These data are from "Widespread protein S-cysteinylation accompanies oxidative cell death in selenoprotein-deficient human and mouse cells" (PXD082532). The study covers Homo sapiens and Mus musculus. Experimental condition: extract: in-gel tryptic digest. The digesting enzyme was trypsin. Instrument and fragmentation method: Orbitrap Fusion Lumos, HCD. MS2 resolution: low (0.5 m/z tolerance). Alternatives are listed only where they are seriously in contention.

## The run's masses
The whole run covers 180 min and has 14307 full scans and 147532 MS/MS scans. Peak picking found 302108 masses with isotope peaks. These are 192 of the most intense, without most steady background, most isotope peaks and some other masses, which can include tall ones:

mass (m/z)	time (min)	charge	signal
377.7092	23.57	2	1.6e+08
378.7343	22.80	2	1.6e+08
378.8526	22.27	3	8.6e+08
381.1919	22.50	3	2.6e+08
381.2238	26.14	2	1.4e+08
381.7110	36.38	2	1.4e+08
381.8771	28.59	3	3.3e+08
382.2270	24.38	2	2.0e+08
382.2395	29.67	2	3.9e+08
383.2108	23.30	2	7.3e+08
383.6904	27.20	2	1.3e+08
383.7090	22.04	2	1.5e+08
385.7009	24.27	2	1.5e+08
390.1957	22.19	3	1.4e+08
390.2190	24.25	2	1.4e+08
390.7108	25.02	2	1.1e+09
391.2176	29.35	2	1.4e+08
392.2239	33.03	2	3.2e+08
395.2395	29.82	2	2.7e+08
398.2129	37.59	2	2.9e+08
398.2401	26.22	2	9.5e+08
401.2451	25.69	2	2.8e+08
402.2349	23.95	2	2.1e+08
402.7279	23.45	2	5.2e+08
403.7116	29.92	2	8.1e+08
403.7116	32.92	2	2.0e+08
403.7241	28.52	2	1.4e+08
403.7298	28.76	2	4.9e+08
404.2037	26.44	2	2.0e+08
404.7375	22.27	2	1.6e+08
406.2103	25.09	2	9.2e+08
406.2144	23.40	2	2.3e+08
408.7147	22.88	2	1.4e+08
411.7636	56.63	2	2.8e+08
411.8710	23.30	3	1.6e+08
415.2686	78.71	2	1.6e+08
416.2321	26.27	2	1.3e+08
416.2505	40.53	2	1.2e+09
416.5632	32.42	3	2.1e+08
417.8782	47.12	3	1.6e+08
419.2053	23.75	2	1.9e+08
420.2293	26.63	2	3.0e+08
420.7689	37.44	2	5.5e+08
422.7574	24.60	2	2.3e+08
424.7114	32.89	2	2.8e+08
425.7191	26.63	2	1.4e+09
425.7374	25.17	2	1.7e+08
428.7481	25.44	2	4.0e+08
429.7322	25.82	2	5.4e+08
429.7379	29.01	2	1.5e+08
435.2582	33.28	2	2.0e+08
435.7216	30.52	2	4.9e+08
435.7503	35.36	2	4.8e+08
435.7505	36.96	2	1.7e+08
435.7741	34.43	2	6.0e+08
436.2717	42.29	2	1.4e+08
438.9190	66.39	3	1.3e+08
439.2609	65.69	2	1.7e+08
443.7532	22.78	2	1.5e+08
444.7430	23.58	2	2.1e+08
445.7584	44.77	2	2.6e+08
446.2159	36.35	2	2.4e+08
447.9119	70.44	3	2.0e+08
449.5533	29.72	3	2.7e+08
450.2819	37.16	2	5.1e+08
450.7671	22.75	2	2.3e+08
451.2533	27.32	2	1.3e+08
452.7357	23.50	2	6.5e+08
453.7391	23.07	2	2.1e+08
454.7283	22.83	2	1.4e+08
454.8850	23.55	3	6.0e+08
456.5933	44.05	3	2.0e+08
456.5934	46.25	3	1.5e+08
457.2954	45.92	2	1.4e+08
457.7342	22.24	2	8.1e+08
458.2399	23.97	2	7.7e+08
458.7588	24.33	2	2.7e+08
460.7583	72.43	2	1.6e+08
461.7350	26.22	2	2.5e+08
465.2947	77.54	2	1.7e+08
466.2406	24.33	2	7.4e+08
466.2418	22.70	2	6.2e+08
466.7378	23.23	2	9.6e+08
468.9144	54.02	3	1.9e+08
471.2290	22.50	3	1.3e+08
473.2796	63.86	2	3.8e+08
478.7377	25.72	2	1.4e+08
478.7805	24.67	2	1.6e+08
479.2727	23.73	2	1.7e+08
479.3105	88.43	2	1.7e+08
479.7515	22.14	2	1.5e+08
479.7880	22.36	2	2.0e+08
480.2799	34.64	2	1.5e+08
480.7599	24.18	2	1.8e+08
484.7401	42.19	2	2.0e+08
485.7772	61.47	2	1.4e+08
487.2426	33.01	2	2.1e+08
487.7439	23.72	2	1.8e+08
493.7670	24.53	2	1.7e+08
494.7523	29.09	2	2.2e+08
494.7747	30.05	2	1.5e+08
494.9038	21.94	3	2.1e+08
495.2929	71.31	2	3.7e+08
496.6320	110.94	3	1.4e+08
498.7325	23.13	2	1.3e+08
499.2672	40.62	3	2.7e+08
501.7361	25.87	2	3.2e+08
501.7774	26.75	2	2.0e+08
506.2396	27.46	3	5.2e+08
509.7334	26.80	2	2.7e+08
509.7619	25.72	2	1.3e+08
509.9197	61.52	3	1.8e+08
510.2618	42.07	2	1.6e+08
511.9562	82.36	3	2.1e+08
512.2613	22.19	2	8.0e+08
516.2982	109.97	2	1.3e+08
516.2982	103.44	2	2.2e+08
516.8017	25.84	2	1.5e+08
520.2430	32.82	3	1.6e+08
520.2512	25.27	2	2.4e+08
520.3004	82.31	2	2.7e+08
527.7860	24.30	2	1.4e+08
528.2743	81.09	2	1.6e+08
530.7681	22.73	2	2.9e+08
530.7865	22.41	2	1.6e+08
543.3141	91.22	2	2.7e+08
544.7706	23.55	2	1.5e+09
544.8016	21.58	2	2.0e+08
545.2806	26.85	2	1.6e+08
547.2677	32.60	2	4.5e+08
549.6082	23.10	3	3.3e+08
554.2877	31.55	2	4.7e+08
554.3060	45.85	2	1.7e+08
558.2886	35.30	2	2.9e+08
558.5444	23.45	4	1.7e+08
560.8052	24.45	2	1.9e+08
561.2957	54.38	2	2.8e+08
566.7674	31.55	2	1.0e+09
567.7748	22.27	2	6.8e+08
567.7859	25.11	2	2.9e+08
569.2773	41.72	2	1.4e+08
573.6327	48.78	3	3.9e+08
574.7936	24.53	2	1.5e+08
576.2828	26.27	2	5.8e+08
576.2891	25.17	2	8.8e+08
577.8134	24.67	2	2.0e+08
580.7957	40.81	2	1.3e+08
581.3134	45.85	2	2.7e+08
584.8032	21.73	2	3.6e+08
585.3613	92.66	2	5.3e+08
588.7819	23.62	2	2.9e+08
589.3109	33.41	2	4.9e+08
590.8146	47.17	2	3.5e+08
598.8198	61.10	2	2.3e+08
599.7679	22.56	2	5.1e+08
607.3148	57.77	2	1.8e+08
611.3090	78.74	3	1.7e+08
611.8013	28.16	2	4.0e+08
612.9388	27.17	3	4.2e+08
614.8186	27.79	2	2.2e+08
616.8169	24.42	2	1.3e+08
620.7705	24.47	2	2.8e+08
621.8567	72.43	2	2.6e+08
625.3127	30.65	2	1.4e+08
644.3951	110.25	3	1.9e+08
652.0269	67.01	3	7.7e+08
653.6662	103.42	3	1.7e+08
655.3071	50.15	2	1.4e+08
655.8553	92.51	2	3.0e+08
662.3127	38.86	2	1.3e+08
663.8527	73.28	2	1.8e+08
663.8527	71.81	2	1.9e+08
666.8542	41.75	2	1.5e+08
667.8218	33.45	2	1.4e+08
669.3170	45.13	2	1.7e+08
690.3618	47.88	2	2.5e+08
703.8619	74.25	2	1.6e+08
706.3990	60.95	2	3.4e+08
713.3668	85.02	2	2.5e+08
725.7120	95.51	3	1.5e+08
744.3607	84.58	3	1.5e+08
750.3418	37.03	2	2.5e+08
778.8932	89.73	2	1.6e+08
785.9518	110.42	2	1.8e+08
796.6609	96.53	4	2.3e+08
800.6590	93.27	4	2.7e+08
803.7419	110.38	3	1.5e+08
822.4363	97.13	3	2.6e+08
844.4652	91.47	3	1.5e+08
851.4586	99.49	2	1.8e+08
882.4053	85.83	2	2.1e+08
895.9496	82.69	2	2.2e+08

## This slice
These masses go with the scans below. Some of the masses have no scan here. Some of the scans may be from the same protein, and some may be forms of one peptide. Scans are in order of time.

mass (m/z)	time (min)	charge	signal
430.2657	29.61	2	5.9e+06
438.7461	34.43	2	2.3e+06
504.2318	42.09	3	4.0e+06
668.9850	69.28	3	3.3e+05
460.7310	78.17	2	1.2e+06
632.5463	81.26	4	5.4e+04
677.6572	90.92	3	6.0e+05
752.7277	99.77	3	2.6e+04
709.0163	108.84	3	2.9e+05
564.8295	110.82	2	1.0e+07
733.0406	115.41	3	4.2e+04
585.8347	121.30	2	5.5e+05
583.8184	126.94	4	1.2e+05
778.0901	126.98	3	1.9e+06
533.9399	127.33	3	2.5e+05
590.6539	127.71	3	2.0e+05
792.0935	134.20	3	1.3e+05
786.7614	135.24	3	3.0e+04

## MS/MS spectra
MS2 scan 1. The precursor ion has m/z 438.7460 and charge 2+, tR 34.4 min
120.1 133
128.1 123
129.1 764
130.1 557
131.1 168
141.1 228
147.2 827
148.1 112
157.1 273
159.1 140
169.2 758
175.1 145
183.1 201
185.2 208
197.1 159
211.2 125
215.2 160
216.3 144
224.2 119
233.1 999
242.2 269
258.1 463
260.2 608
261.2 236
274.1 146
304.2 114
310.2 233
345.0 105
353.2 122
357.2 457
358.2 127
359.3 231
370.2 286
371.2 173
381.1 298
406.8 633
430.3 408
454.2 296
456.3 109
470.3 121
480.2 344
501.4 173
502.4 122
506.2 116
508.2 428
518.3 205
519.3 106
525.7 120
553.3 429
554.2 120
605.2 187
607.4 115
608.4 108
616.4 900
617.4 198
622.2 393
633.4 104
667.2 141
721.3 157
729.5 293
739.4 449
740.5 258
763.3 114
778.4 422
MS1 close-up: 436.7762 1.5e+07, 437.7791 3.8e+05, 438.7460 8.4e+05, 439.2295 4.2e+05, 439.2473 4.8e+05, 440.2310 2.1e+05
Suggested sequence: M(+15.99)LDAAVIK (prob. 90%)
Assignments: y1 = 147.2, y2 = 260.2, y3 = 359.3, y5 = 501.4, y6 = 616.4, y7 = 729.5, b2 = 261.2, b5 = 518.3, y1-H2O = 129.1, a1 = 120.1, a2 = 233.1

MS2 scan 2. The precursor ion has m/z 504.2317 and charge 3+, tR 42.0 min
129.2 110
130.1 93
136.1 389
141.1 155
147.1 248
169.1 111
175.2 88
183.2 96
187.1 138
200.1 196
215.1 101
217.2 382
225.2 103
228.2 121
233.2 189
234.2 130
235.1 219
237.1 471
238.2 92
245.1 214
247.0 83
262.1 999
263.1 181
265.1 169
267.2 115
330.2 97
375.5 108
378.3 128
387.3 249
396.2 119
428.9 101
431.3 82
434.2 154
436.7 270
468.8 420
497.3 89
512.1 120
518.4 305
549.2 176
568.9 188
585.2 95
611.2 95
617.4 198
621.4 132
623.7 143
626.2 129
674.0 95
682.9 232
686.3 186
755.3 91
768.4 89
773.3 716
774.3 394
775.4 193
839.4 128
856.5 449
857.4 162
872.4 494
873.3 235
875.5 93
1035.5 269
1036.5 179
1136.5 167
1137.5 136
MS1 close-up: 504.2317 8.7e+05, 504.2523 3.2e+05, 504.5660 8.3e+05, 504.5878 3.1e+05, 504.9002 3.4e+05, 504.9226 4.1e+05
Suggested sequence: FNLTYVSHDGDDK (prob. 99%)
Protein: Threonine--tRNA ligase 1, cytoplasmic (TARS1, P26639, Homo sapiens)
Assignments: y1 = 147.1, y4 = 434.2, y5 = 549.2, y6 = 686.3, y7 = 773.3, y7(2+) = 387.3, y8 = 872.4, y8(2+) = 436.7, y9 = 1035.5, y9(2+) = 518.4, y10 = 1136.5, y10(2+) = 568.9, y7-H2O = 755.3, b2-NH3 or y2-NH3 = 245.1, b2 or y2 = 262.1, Imm-Y = 136.1, y7 13C = 774.3, y8 13C = 873.3, y9 13C = 1036.5, y10 13C = 1137.5

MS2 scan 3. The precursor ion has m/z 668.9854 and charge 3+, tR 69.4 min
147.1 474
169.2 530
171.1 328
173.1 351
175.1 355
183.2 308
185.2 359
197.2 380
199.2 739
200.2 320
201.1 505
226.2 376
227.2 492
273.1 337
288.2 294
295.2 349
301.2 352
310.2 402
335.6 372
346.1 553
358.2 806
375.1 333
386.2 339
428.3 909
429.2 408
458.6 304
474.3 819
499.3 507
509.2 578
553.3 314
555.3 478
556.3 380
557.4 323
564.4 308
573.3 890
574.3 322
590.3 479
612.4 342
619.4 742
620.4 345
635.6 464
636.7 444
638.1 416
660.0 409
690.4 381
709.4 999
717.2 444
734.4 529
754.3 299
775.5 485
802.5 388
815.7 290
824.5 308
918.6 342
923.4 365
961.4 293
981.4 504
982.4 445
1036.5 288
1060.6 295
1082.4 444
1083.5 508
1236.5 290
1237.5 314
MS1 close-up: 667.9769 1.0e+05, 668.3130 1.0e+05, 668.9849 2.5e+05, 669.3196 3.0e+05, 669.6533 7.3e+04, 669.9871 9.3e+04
Suggested sequence: QVM(+15.99)VVPVGPTC(+125.05)DEYAQK (prob. 98%)
Protein: Threonine--tRNA ligase 1, cytoplasmic (TARS1, P26639, Homo sapiens)
Assignments: y1 = 147.1, y3 = 346.1, y4 = 509.2, y7 = 981.4, y8 = 1082.4, y9(2+) = 590.3, y10 = 1236.5, y12(2+) = 717.2, y14(2+) = 815.7, b3 = 375.1, b4 = 474.3, b5 = 573.3, b5-H2O = 555.3, b5 13C = 574.3

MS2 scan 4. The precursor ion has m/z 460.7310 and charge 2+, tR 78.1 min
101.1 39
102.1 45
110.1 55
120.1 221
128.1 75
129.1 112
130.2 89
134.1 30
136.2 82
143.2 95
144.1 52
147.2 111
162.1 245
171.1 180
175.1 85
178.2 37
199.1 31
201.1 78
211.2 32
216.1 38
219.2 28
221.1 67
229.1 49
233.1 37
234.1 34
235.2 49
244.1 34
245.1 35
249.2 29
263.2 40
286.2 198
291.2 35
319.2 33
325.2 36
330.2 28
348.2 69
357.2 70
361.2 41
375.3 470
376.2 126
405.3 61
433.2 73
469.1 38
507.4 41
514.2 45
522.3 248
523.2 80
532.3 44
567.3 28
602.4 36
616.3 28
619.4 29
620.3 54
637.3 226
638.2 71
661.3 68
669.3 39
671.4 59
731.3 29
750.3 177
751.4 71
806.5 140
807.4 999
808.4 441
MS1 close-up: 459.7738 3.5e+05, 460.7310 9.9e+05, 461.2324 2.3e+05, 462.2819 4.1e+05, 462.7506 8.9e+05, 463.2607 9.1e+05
Suggested sequence: IGLDFC(+125.05)K (prob. 99%)
Protein: ATP-dependent RNA helicase DDX3X (DDX3X, O00571, Homo sapiens) (or a close relative)
Assignments: y1 = 147.2, y2 = 375.3, y3 = 522.3, y4 = 637.3, y5 = 750.3, y6 = 807.4, b2 = 171.1, y1-H2O = 129.1, y2-H2O = 357.2, y4-NH3 = 620.3, a2 = 143.2, Imm-F = 120.1, y2 13C = 376.2, y3 13C = 523.2, y4 13C = 638.2, y5 13C = 751.4, y6 13C = 808.4

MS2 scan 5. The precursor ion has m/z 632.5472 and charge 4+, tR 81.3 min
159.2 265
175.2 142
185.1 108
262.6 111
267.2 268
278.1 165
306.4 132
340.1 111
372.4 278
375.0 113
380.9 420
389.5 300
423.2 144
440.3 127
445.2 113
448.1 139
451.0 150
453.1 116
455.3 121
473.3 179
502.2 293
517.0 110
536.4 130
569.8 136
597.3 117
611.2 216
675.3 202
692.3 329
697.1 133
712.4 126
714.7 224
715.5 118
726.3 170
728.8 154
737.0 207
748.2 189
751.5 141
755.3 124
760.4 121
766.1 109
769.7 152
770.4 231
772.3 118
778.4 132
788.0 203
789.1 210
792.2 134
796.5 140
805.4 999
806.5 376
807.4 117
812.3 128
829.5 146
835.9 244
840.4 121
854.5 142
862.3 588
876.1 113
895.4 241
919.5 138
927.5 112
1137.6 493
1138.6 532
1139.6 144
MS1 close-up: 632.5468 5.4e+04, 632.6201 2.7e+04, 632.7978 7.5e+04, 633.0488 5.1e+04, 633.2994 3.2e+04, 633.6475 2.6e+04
Suggested sequence: WDEM(+15.99)NILATYHPADKDYGLMK (prob. 90%)
Protein: Protein phosphatase inhibitor 2 (Ppp1r2, Q9DCL8, Mus musculus)
Assignments: y2 = 278.1, y5 = 611.2, y5(2+) = 306.4, y6 = 726.3, y7 = 854.5, y10 = 1137.6, y13(2+) = 770.4, y15(2+) = 862.3, b5 = 692.3, y14(2+) or b6 = 805.4, Imm-W = 159.2

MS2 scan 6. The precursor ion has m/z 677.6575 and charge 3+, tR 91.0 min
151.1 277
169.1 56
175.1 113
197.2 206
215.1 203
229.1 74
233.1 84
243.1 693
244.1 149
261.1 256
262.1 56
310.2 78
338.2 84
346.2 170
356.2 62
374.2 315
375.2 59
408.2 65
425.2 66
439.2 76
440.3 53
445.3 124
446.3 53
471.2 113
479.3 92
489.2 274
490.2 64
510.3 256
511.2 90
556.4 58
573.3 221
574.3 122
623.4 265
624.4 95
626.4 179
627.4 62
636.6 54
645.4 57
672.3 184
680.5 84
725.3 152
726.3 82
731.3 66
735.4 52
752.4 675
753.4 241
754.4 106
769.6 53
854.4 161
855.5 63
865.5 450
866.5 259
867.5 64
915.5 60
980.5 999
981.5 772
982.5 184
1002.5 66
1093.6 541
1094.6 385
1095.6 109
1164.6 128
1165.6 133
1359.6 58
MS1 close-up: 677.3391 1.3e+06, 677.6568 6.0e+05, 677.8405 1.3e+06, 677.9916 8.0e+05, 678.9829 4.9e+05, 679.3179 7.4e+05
Suggested sequence: (+42.01)-HDIAFVEFDNEVQAGAAR (prob. 35%); or something unlisted (prob. 65%)
Protein: U1 small nuclear ribonucleoprotein A (SNRPA, P09012, Homo sapiens), if the peptide is right
Assignments: y1 = 175.1, y4 = 374.2, y5 = 445.3, y6 = 573.3, y7 = 672.3, y9 = 915.5, b3 = 408.2, b4 = 479.3, b5 = 626.4, b6 = 725.3, b7 = 854.4, b11 = 1359.6, b11(2+) = 680.5, y2-NH3 = 229.1, y4-H2O = 356.2, y6-NH3 = 556.4, y4 13C = 375.2, b5 13C = 627.4, b6 13C = 726.3, b7 13C = 855.5

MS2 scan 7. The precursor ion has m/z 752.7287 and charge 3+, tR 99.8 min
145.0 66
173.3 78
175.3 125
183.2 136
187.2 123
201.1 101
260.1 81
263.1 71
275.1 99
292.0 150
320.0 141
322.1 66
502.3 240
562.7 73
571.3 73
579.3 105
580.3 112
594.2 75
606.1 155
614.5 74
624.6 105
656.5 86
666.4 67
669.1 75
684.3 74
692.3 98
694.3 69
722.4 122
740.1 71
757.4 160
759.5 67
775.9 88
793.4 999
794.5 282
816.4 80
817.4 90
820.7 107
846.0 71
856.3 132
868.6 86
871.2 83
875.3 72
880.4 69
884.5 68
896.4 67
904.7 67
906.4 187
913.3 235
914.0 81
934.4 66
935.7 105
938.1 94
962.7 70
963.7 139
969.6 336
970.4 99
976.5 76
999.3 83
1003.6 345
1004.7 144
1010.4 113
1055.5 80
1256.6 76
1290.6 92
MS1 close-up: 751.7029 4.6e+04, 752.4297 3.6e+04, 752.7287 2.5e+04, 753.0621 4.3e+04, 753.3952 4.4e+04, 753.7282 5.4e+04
Suggested sequence: no peptide assigned

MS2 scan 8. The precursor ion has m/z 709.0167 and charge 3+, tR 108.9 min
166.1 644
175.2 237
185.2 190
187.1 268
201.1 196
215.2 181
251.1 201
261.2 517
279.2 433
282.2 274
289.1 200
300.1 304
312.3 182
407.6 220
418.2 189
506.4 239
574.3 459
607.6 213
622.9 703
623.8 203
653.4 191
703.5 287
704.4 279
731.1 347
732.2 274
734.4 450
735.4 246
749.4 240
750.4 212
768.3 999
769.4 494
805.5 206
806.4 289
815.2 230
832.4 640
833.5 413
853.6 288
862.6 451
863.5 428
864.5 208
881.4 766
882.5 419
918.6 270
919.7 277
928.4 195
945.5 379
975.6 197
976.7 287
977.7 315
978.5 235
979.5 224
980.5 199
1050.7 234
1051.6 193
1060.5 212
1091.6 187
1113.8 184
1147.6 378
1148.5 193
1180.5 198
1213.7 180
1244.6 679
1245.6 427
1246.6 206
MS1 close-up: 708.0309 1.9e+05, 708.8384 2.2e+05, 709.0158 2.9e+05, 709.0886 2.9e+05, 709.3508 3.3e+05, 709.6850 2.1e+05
Suggested sequence: (+42.01)-HVINFDLPSDIEEYVHR (prob. 60%); or something unlisted (prob. 40%)
Protein: ATP-dependent RNA helicase DDX3X (DDX3X, O00571, Homo sapiens) (or a close relative), if the peptide is right
Assignments: y1 = 175.2, y2 = 312.3, y4 = 574.3, y6 = 832.4, y7 = 945.5, y8 = 1060.5, y9 = 1147.6, y10 = 1244.6, y10(2+) = 622.9, b2 = 279.2, b5 = 653.4, b6 = 768.3, b7 = 881.4, b10 = 1180.5, b2-H2O = 261.2, a2 = 251.1, b6 13C = 769.4, y6 13C = 833.5, b7 13C = 882.5, y9 13C = 1148.5, y10 13C = 1245.6

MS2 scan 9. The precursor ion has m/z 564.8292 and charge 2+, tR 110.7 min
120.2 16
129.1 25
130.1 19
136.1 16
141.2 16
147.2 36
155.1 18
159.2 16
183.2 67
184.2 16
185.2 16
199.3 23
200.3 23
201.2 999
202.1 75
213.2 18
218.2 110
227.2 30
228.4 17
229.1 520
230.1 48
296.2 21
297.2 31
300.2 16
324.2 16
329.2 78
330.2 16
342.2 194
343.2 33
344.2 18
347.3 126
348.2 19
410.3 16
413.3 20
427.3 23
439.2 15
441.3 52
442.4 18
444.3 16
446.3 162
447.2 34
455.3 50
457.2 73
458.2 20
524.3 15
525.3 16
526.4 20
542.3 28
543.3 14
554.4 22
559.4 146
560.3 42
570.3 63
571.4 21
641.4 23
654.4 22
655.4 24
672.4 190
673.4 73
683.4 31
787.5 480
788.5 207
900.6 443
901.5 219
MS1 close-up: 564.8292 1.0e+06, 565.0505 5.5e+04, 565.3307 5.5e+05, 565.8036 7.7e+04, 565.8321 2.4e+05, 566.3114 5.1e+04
Suggested sequence: DLLDLLVEAK (prob. 99%)
Protein: ATP-dependent RNA helicase DDX3X (DDX3X, O00571, Homo sapiens) (or a close relative)
Assignments: y1 = 147.2, y2 = 218.2, y3 = 347.3, y4 = 446.3, y5 = 559.4, y6 = 672.4, y7 = 787.5, y8 = 900.6, b2 = 229.1, b3 = 342.2, b4 = 457.2, b5 = 570.3, b6 = 683.4, y1-H2O = 129.1, y3-H2O = 329.2, y6-H2O = 654.4, a2 = 201.2, y4 13C = 447.2, b4 13C = 458.2, y5 13C = 560.3, b5 13C = 571.4, y6 13C = 673.4, y7 13C = 788.5, y8 13C = 901.5

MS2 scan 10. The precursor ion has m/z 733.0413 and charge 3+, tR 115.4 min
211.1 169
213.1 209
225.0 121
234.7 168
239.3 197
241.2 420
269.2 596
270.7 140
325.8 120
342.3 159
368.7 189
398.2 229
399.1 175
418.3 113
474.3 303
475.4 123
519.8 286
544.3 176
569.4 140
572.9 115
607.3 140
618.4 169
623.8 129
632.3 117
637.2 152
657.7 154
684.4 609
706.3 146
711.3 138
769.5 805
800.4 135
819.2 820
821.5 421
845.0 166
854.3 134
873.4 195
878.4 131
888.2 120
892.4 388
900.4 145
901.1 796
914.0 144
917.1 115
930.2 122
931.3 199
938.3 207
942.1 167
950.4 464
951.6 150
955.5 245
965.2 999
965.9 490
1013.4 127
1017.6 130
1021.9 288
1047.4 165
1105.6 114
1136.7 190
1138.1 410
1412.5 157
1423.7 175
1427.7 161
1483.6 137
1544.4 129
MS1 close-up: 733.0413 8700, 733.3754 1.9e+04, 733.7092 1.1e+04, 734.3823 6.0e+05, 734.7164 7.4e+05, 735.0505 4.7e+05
Suggested sequence: (+42.01)-LLEYVYTHWEHPLDALR (prob. 70%); or something unlisted (prob. 30%)
Protein: tRNA (32-2'-O)-methyltransferase regulator THADA (THADA, Q6YHU6, Homo sapiens), if the peptide is right
Assignments: y4 = 474.3, y6 = 684.4, y7 = 821.5, y8 = 950.4, y9 = 1136.7, y12(2+) = 769.5, y13(2+) = 819.2, y14(2+) = 900.4, y15(2+) = 965.2, y16(2+) = 1021.9, b2 = 269.2, b3 = 398.2, b15(2+) = 955.5, a2 = 241.2, y4 13C = 475.4, y8 13C = 951.6

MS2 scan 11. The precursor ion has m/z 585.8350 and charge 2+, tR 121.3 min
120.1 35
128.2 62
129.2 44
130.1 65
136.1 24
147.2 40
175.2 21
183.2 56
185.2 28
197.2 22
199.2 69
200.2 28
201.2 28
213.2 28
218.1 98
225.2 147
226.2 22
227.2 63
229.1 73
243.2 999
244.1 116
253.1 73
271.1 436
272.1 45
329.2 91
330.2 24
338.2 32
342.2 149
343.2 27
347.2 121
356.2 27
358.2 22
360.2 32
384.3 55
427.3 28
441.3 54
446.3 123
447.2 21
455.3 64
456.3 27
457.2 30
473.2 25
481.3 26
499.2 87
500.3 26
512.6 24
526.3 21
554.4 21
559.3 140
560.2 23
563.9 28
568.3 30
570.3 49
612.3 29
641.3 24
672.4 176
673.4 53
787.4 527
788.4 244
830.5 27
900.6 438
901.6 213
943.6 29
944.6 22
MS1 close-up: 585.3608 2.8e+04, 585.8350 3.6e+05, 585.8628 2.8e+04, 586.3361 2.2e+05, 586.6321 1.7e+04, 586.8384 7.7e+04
Compared with scan 9, the neutral mass is about 42.01 Da heavier. Recurring here: scan 9's y1, y2, y3, y4, y5, y6, y7 and y8. Shifted by that mass: scan 9's b2 to 271.1, b3 to 384.3, b4 to 499.2, b5 to 612.3.
Suggested sequence: (+42.01)-DLLDLLVEAK (prob. 75%); or something unlisted (prob. 25%)
Protein: ATP-dependent RNA helicase DDX3X (DDX3X, O00571, Homo sapiens) (or a close relative), if the peptide is right
Assignments: y1 = 147.2, y2 = 218.1, y3 = 347.2, y4 = 446.3, y5 = 559.3, y6 = 672.4, y7 = 787.4, y8 = 900.6, b2 = 271.1, b3 = 384.3, b4 = 499.2, b5 = 612.3, y3-H2O = 329.2, b2-H2O = 253.1, b4-H2O = 481.3, a2 = 243.2, a3 = 356.2, y4 13C = 447.2, b4 13C = 500.3, y5 13C = 560.2, y6 13C = 673.4, y7 13C = 788.4, y8 13C = 901.6

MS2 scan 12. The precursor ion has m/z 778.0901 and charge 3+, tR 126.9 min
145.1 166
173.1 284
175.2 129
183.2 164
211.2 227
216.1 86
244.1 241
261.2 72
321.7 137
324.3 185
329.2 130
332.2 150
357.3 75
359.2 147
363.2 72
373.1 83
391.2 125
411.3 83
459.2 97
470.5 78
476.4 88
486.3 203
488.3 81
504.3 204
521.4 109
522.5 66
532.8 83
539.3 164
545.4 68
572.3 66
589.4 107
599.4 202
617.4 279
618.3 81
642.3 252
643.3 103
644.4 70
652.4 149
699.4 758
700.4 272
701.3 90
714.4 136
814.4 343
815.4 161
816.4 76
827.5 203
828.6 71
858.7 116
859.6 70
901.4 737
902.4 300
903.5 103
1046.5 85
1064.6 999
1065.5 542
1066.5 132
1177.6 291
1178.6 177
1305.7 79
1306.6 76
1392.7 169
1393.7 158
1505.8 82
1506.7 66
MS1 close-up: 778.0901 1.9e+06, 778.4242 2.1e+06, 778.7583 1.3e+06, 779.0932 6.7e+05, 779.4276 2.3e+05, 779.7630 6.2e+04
Suggested sequence: TAAFLLPILSQIYSDGPGEALR (prob. 99%)
Protein: ATP-dependent RNA helicase DDX3X (DDX3X, O00571, Homo sapiens)
Assignments: y1 = 175.2, y3 = 359.2, y4 = 488.3, y5 = 545.4, y6 = 642.3, y6(2+) = 321.7, y7 = 699.4, y8 = 814.4, y9 = 901.4, y10 = 1064.6, y10(2+) = 532.8, y11 = 1177.6, y12 = 1305.7, y13 = 1392.7, y14 = 1505.8, y16(2+) = 858.7, b2 = 173.1, b3 = 244.1, b4 = 391.2, b5 = 504.3, b6 = 617.4, b7 = 714.4, b8 = 827.5, y10-H2O = 1046.5, b5-H2O = 486.3, b6-H2O = 599.4, a2 = 145.1, a3 = 216.1, a4 = 363.2, y11(2+) or a6 = 589.4, b6 13C = 618.3, y6 13C = 643.3, y7 13C = 700.4, y8 13C = 815.4, b8 13C = 828.6, y9 13C = 902.4, y10 13C = 1065.5, y11 13C = 1178.6, y12 13C = 1306.6, y13 13C = 1393.7, y14 13C = 1506.7

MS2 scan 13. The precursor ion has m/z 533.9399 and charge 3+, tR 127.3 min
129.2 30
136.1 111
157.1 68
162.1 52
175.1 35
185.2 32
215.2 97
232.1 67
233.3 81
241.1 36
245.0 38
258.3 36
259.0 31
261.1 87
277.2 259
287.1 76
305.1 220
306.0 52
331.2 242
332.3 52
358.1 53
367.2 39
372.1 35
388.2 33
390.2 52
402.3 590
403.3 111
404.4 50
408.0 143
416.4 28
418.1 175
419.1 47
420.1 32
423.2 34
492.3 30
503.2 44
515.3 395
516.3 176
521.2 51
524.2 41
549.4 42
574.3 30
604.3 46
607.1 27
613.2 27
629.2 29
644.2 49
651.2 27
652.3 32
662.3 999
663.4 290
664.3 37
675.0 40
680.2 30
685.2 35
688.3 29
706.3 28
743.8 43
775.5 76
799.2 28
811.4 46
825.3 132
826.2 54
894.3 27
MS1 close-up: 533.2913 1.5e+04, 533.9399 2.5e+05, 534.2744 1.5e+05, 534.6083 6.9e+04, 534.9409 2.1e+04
Suggested sequence: (+42.01)-DFLDEYIFLAVGR (prob. 85%); or something unlisted (prob. 15%)
Protein: ATP-dependent RNA helicase DDX3X (DDX3X, O00571, Homo sapiens) (or a close relative)
Assignments: y1 = 175.1, y2 = 232.1, y3 = 331.2, y4 = 402.3, y5 = 515.3, y6 = 662.3, y7 = 775.5, y7(2+) = 388.2, b2 = 305.1, b3 = 418.1, b6 = 825.3, y1-H2O = 157.1, b2-H2O = 287.1, b5-H2O = 644.2, a2 = 277.2, a3 = 390.2, Imm-Y = 136.1, y4 13C = 403.3, b3 13C = 419.1, y5 13C = 516.3, y6 13C = 663.4, b6 13C = 826.2

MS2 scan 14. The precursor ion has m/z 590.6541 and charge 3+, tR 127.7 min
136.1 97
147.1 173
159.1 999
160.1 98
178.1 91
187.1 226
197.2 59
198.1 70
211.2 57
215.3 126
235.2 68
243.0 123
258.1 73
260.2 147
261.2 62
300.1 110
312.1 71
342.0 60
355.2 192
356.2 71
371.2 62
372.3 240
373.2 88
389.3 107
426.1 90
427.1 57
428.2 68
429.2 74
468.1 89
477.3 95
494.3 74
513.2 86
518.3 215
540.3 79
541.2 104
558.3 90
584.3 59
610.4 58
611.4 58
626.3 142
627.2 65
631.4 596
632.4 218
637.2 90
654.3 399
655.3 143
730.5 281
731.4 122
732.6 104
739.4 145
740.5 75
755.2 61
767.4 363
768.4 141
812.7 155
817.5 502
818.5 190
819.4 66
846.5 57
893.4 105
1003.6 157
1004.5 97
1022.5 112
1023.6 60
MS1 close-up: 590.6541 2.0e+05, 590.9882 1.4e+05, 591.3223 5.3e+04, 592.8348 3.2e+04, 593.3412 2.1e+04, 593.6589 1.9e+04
Suggested sequence: LPEQWLWSVLEEIK (prob. 99%)
Protein: tRNA (32-2'-O)-methyltransferase regulator THADA (THADA, Q6YHU6, Homo sapiens)
Assignments: y1 = 147.1, y2 = 260.2, y3 = 389.3, y4 = 518.3, y5 = 631.4, y6 = 730.5, y7 = 817.5, y8 = 1003.6, b2 = 211.2, b5 = 654.3, b6 = 767.4, b7(2+) = 477.3, b13(2+) = 812.7, y3-H2O = 371.2, y3-NH3 = 372.3, b8-H2O = 1022.5, a5 = 626.3, a6 = 739.4, b4 or b7-H2O(2+) = 468.1, Imm-W = 159.1, y3-NH3 13C = 373.2, y5 13C = 632.4, b5 13C = 655.3, y6 13C = 731.4, b6 13C = 768.4, y7 13C = 818.5, y8 13C = 1004.5, b8-H2O 13C = 1023.6

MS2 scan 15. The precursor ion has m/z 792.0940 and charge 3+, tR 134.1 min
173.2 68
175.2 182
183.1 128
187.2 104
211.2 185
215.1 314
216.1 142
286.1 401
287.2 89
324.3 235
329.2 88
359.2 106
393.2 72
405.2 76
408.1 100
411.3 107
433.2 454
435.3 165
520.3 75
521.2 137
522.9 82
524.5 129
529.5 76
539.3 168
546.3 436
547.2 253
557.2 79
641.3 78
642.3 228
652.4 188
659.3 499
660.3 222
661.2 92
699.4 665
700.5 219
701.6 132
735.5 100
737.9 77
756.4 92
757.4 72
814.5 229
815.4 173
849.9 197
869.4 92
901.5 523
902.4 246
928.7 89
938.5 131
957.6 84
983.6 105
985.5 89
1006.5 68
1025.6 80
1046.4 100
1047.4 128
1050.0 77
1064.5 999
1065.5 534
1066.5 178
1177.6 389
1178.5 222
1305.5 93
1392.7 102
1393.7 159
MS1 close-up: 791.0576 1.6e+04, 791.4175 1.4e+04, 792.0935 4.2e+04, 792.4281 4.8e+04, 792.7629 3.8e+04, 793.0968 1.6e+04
Compared with scan 12, this peptide measures about 42.01 Da heavier. The peaks in common include that scan's y6, y7, y8, y9, y10, y11, y12 and y13. Moved by the same mass: that scan's b2 to 215.1, b3 to 286.1, b4 to 433.2, b5 to 546.3, b6 to 659.3.
Suggested sequence: (+42.01)-TAAFLLPILSQIYSDGPGEALR (prob. 85%); or something unlisted (prob. 15%)
Protein: ATP-dependent RNA helicase DDX3X (DDX3X, O00571, Homo sapiens)
Assignments: y1 = 175.2, y3 = 359.2, y6 = 642.3, y7 = 699.4, y8 = 814.5, y9 = 901.5, y10 = 1064.5, y11 = 1177.6, y12 = 1305.5, y13 = 1392.7, b2 = 215.1, b3 = 286.1, b4 = 433.2, b5 = 546.3, b6 = 659.3, b7 = 756.4, b8 = 869.4, b8(2+) = 435.3, b13(2+) = 737.9, y10-H2O = 1046.4, y10-NH3 = 1047.4, b6-H2O = 641.3, a2 = 187.2, a4 = 405.2, b6 13C = 660.3, y7 13C = 700.5, y9 13C = 902.4, y10 13C = 1065.5, y11 13C = 1178.5

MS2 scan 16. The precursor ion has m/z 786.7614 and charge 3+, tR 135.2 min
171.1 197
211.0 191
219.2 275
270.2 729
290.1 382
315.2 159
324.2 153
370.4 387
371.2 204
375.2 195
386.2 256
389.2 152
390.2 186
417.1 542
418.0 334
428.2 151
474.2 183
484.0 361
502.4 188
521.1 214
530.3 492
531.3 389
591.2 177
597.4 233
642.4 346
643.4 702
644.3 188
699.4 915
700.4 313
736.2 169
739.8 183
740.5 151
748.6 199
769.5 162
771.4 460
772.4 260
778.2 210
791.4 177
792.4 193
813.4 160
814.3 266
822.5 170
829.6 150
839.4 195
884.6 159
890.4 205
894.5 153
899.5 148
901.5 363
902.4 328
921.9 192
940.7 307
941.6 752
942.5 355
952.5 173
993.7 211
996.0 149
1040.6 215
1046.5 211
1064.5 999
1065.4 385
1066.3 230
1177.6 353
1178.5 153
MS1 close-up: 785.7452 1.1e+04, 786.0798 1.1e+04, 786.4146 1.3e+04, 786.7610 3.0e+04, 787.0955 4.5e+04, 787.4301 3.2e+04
Relative to scan 12, this peptide measures about 26.01 Da heavier. Shared peaks include that scan's y6, y7, y8, y9, y10 and y11. Shifted by that mass: that scan's b3 to 270.2, b4 to 417.1, b5 to 530.3, b6 to 643.4, b7 to 740.5.
Suggested sequence: (+26.02)-TAAFLLPILSQIYSDGPGEALR (prob. 85%); or something unlisted (prob. 15%)
Protein: ATP-dependent RNA helicase DDX3X (DDX3X, O00571, Homo sapiens)
Assignments: y6 = 642.4, y7 = 699.4, y8 = 814.3, y9 = 901.5, y10 = 1064.5, y11 = 1177.6, b3 = 270.2, b4 = 417.1, b5 = 530.3, b6 = 643.4, b7 = 740.5, b11(2+) = 591.2, a2 = 171.1, b6 13C = 644.3, y7 13C = 700.4, y10 13C = 1065.4, y11 13C = 1178.5

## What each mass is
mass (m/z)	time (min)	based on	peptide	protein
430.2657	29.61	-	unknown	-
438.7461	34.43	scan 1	M(+15.99)LDAAVIK	-
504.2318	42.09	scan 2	FNLTYVSHDGDDK	TARS1
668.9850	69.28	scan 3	QVM(+15.99)VVPVGPTC(+125.05)DEYAQK	TARS1
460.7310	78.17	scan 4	IGLDFC(+125.05)K	DDX3X (or a close relative)
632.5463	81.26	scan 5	WDEM(+15.99)NILATYHPADKDYGLMK	Ppp1r2
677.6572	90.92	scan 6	(+42.01)-HDIAFVEFDNEVQAGAAR (only a guess)	SNRPA, if the peptide is right
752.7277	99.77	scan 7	unknown	-
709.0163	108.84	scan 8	(+42.01)-HVINFDLPSDIEEYVHR (uncertain)	DDX3X (or a close relative), if the peptide is right
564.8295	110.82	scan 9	DLLDLLVEAK	DDX3X (or a close relative)
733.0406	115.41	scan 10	(+42.01)-LLEYVYTHWEHPLDALR (uncertain)	THADA, if the peptide is right
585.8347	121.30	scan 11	(+42.01)-DLLDLLVEAK (uncertain)	DDX3X (or a close relative), if the peptide is right
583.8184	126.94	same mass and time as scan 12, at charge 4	TAAFLLPILSQIYSDGPGEALR	DDX3X
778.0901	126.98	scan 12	TAAFLLPILSQIYSDGPGEALR	DDX3X
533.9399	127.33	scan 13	(+42.01)-DFLDEYIFLAVGR	DDX3X (or a close relative)
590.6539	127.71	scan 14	LPEQWLWSVLEEIK	THADA
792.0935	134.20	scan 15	(+42.01)-TAAFLLPILSQIYSDGPGEALR	DDX3X
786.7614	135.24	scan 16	(+26.02)-TAAFLLPILSQIYSDGPGEALR	DDX3X

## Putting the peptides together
- Scans 2 and 3: 2 peptides of Threonine--tRNA ligase 1, cytoplasmic (TARS1, P26639, Homo sapiens). These scans cover residues 571-583 and 620-636 of its 723 residues.
- Scans 4, 9, 12, 13, 15 and 16: 4 peptides of ATP-dependent RNA helicase DDX3X (DDX3X, O00571, Homo sapiens). These scans cover residues 231-252, 336-342, 395-407 and 555-564 of its 662 residues. 3 of the peptides could also come from a close relative. Scans 8 and 11 may belong here too.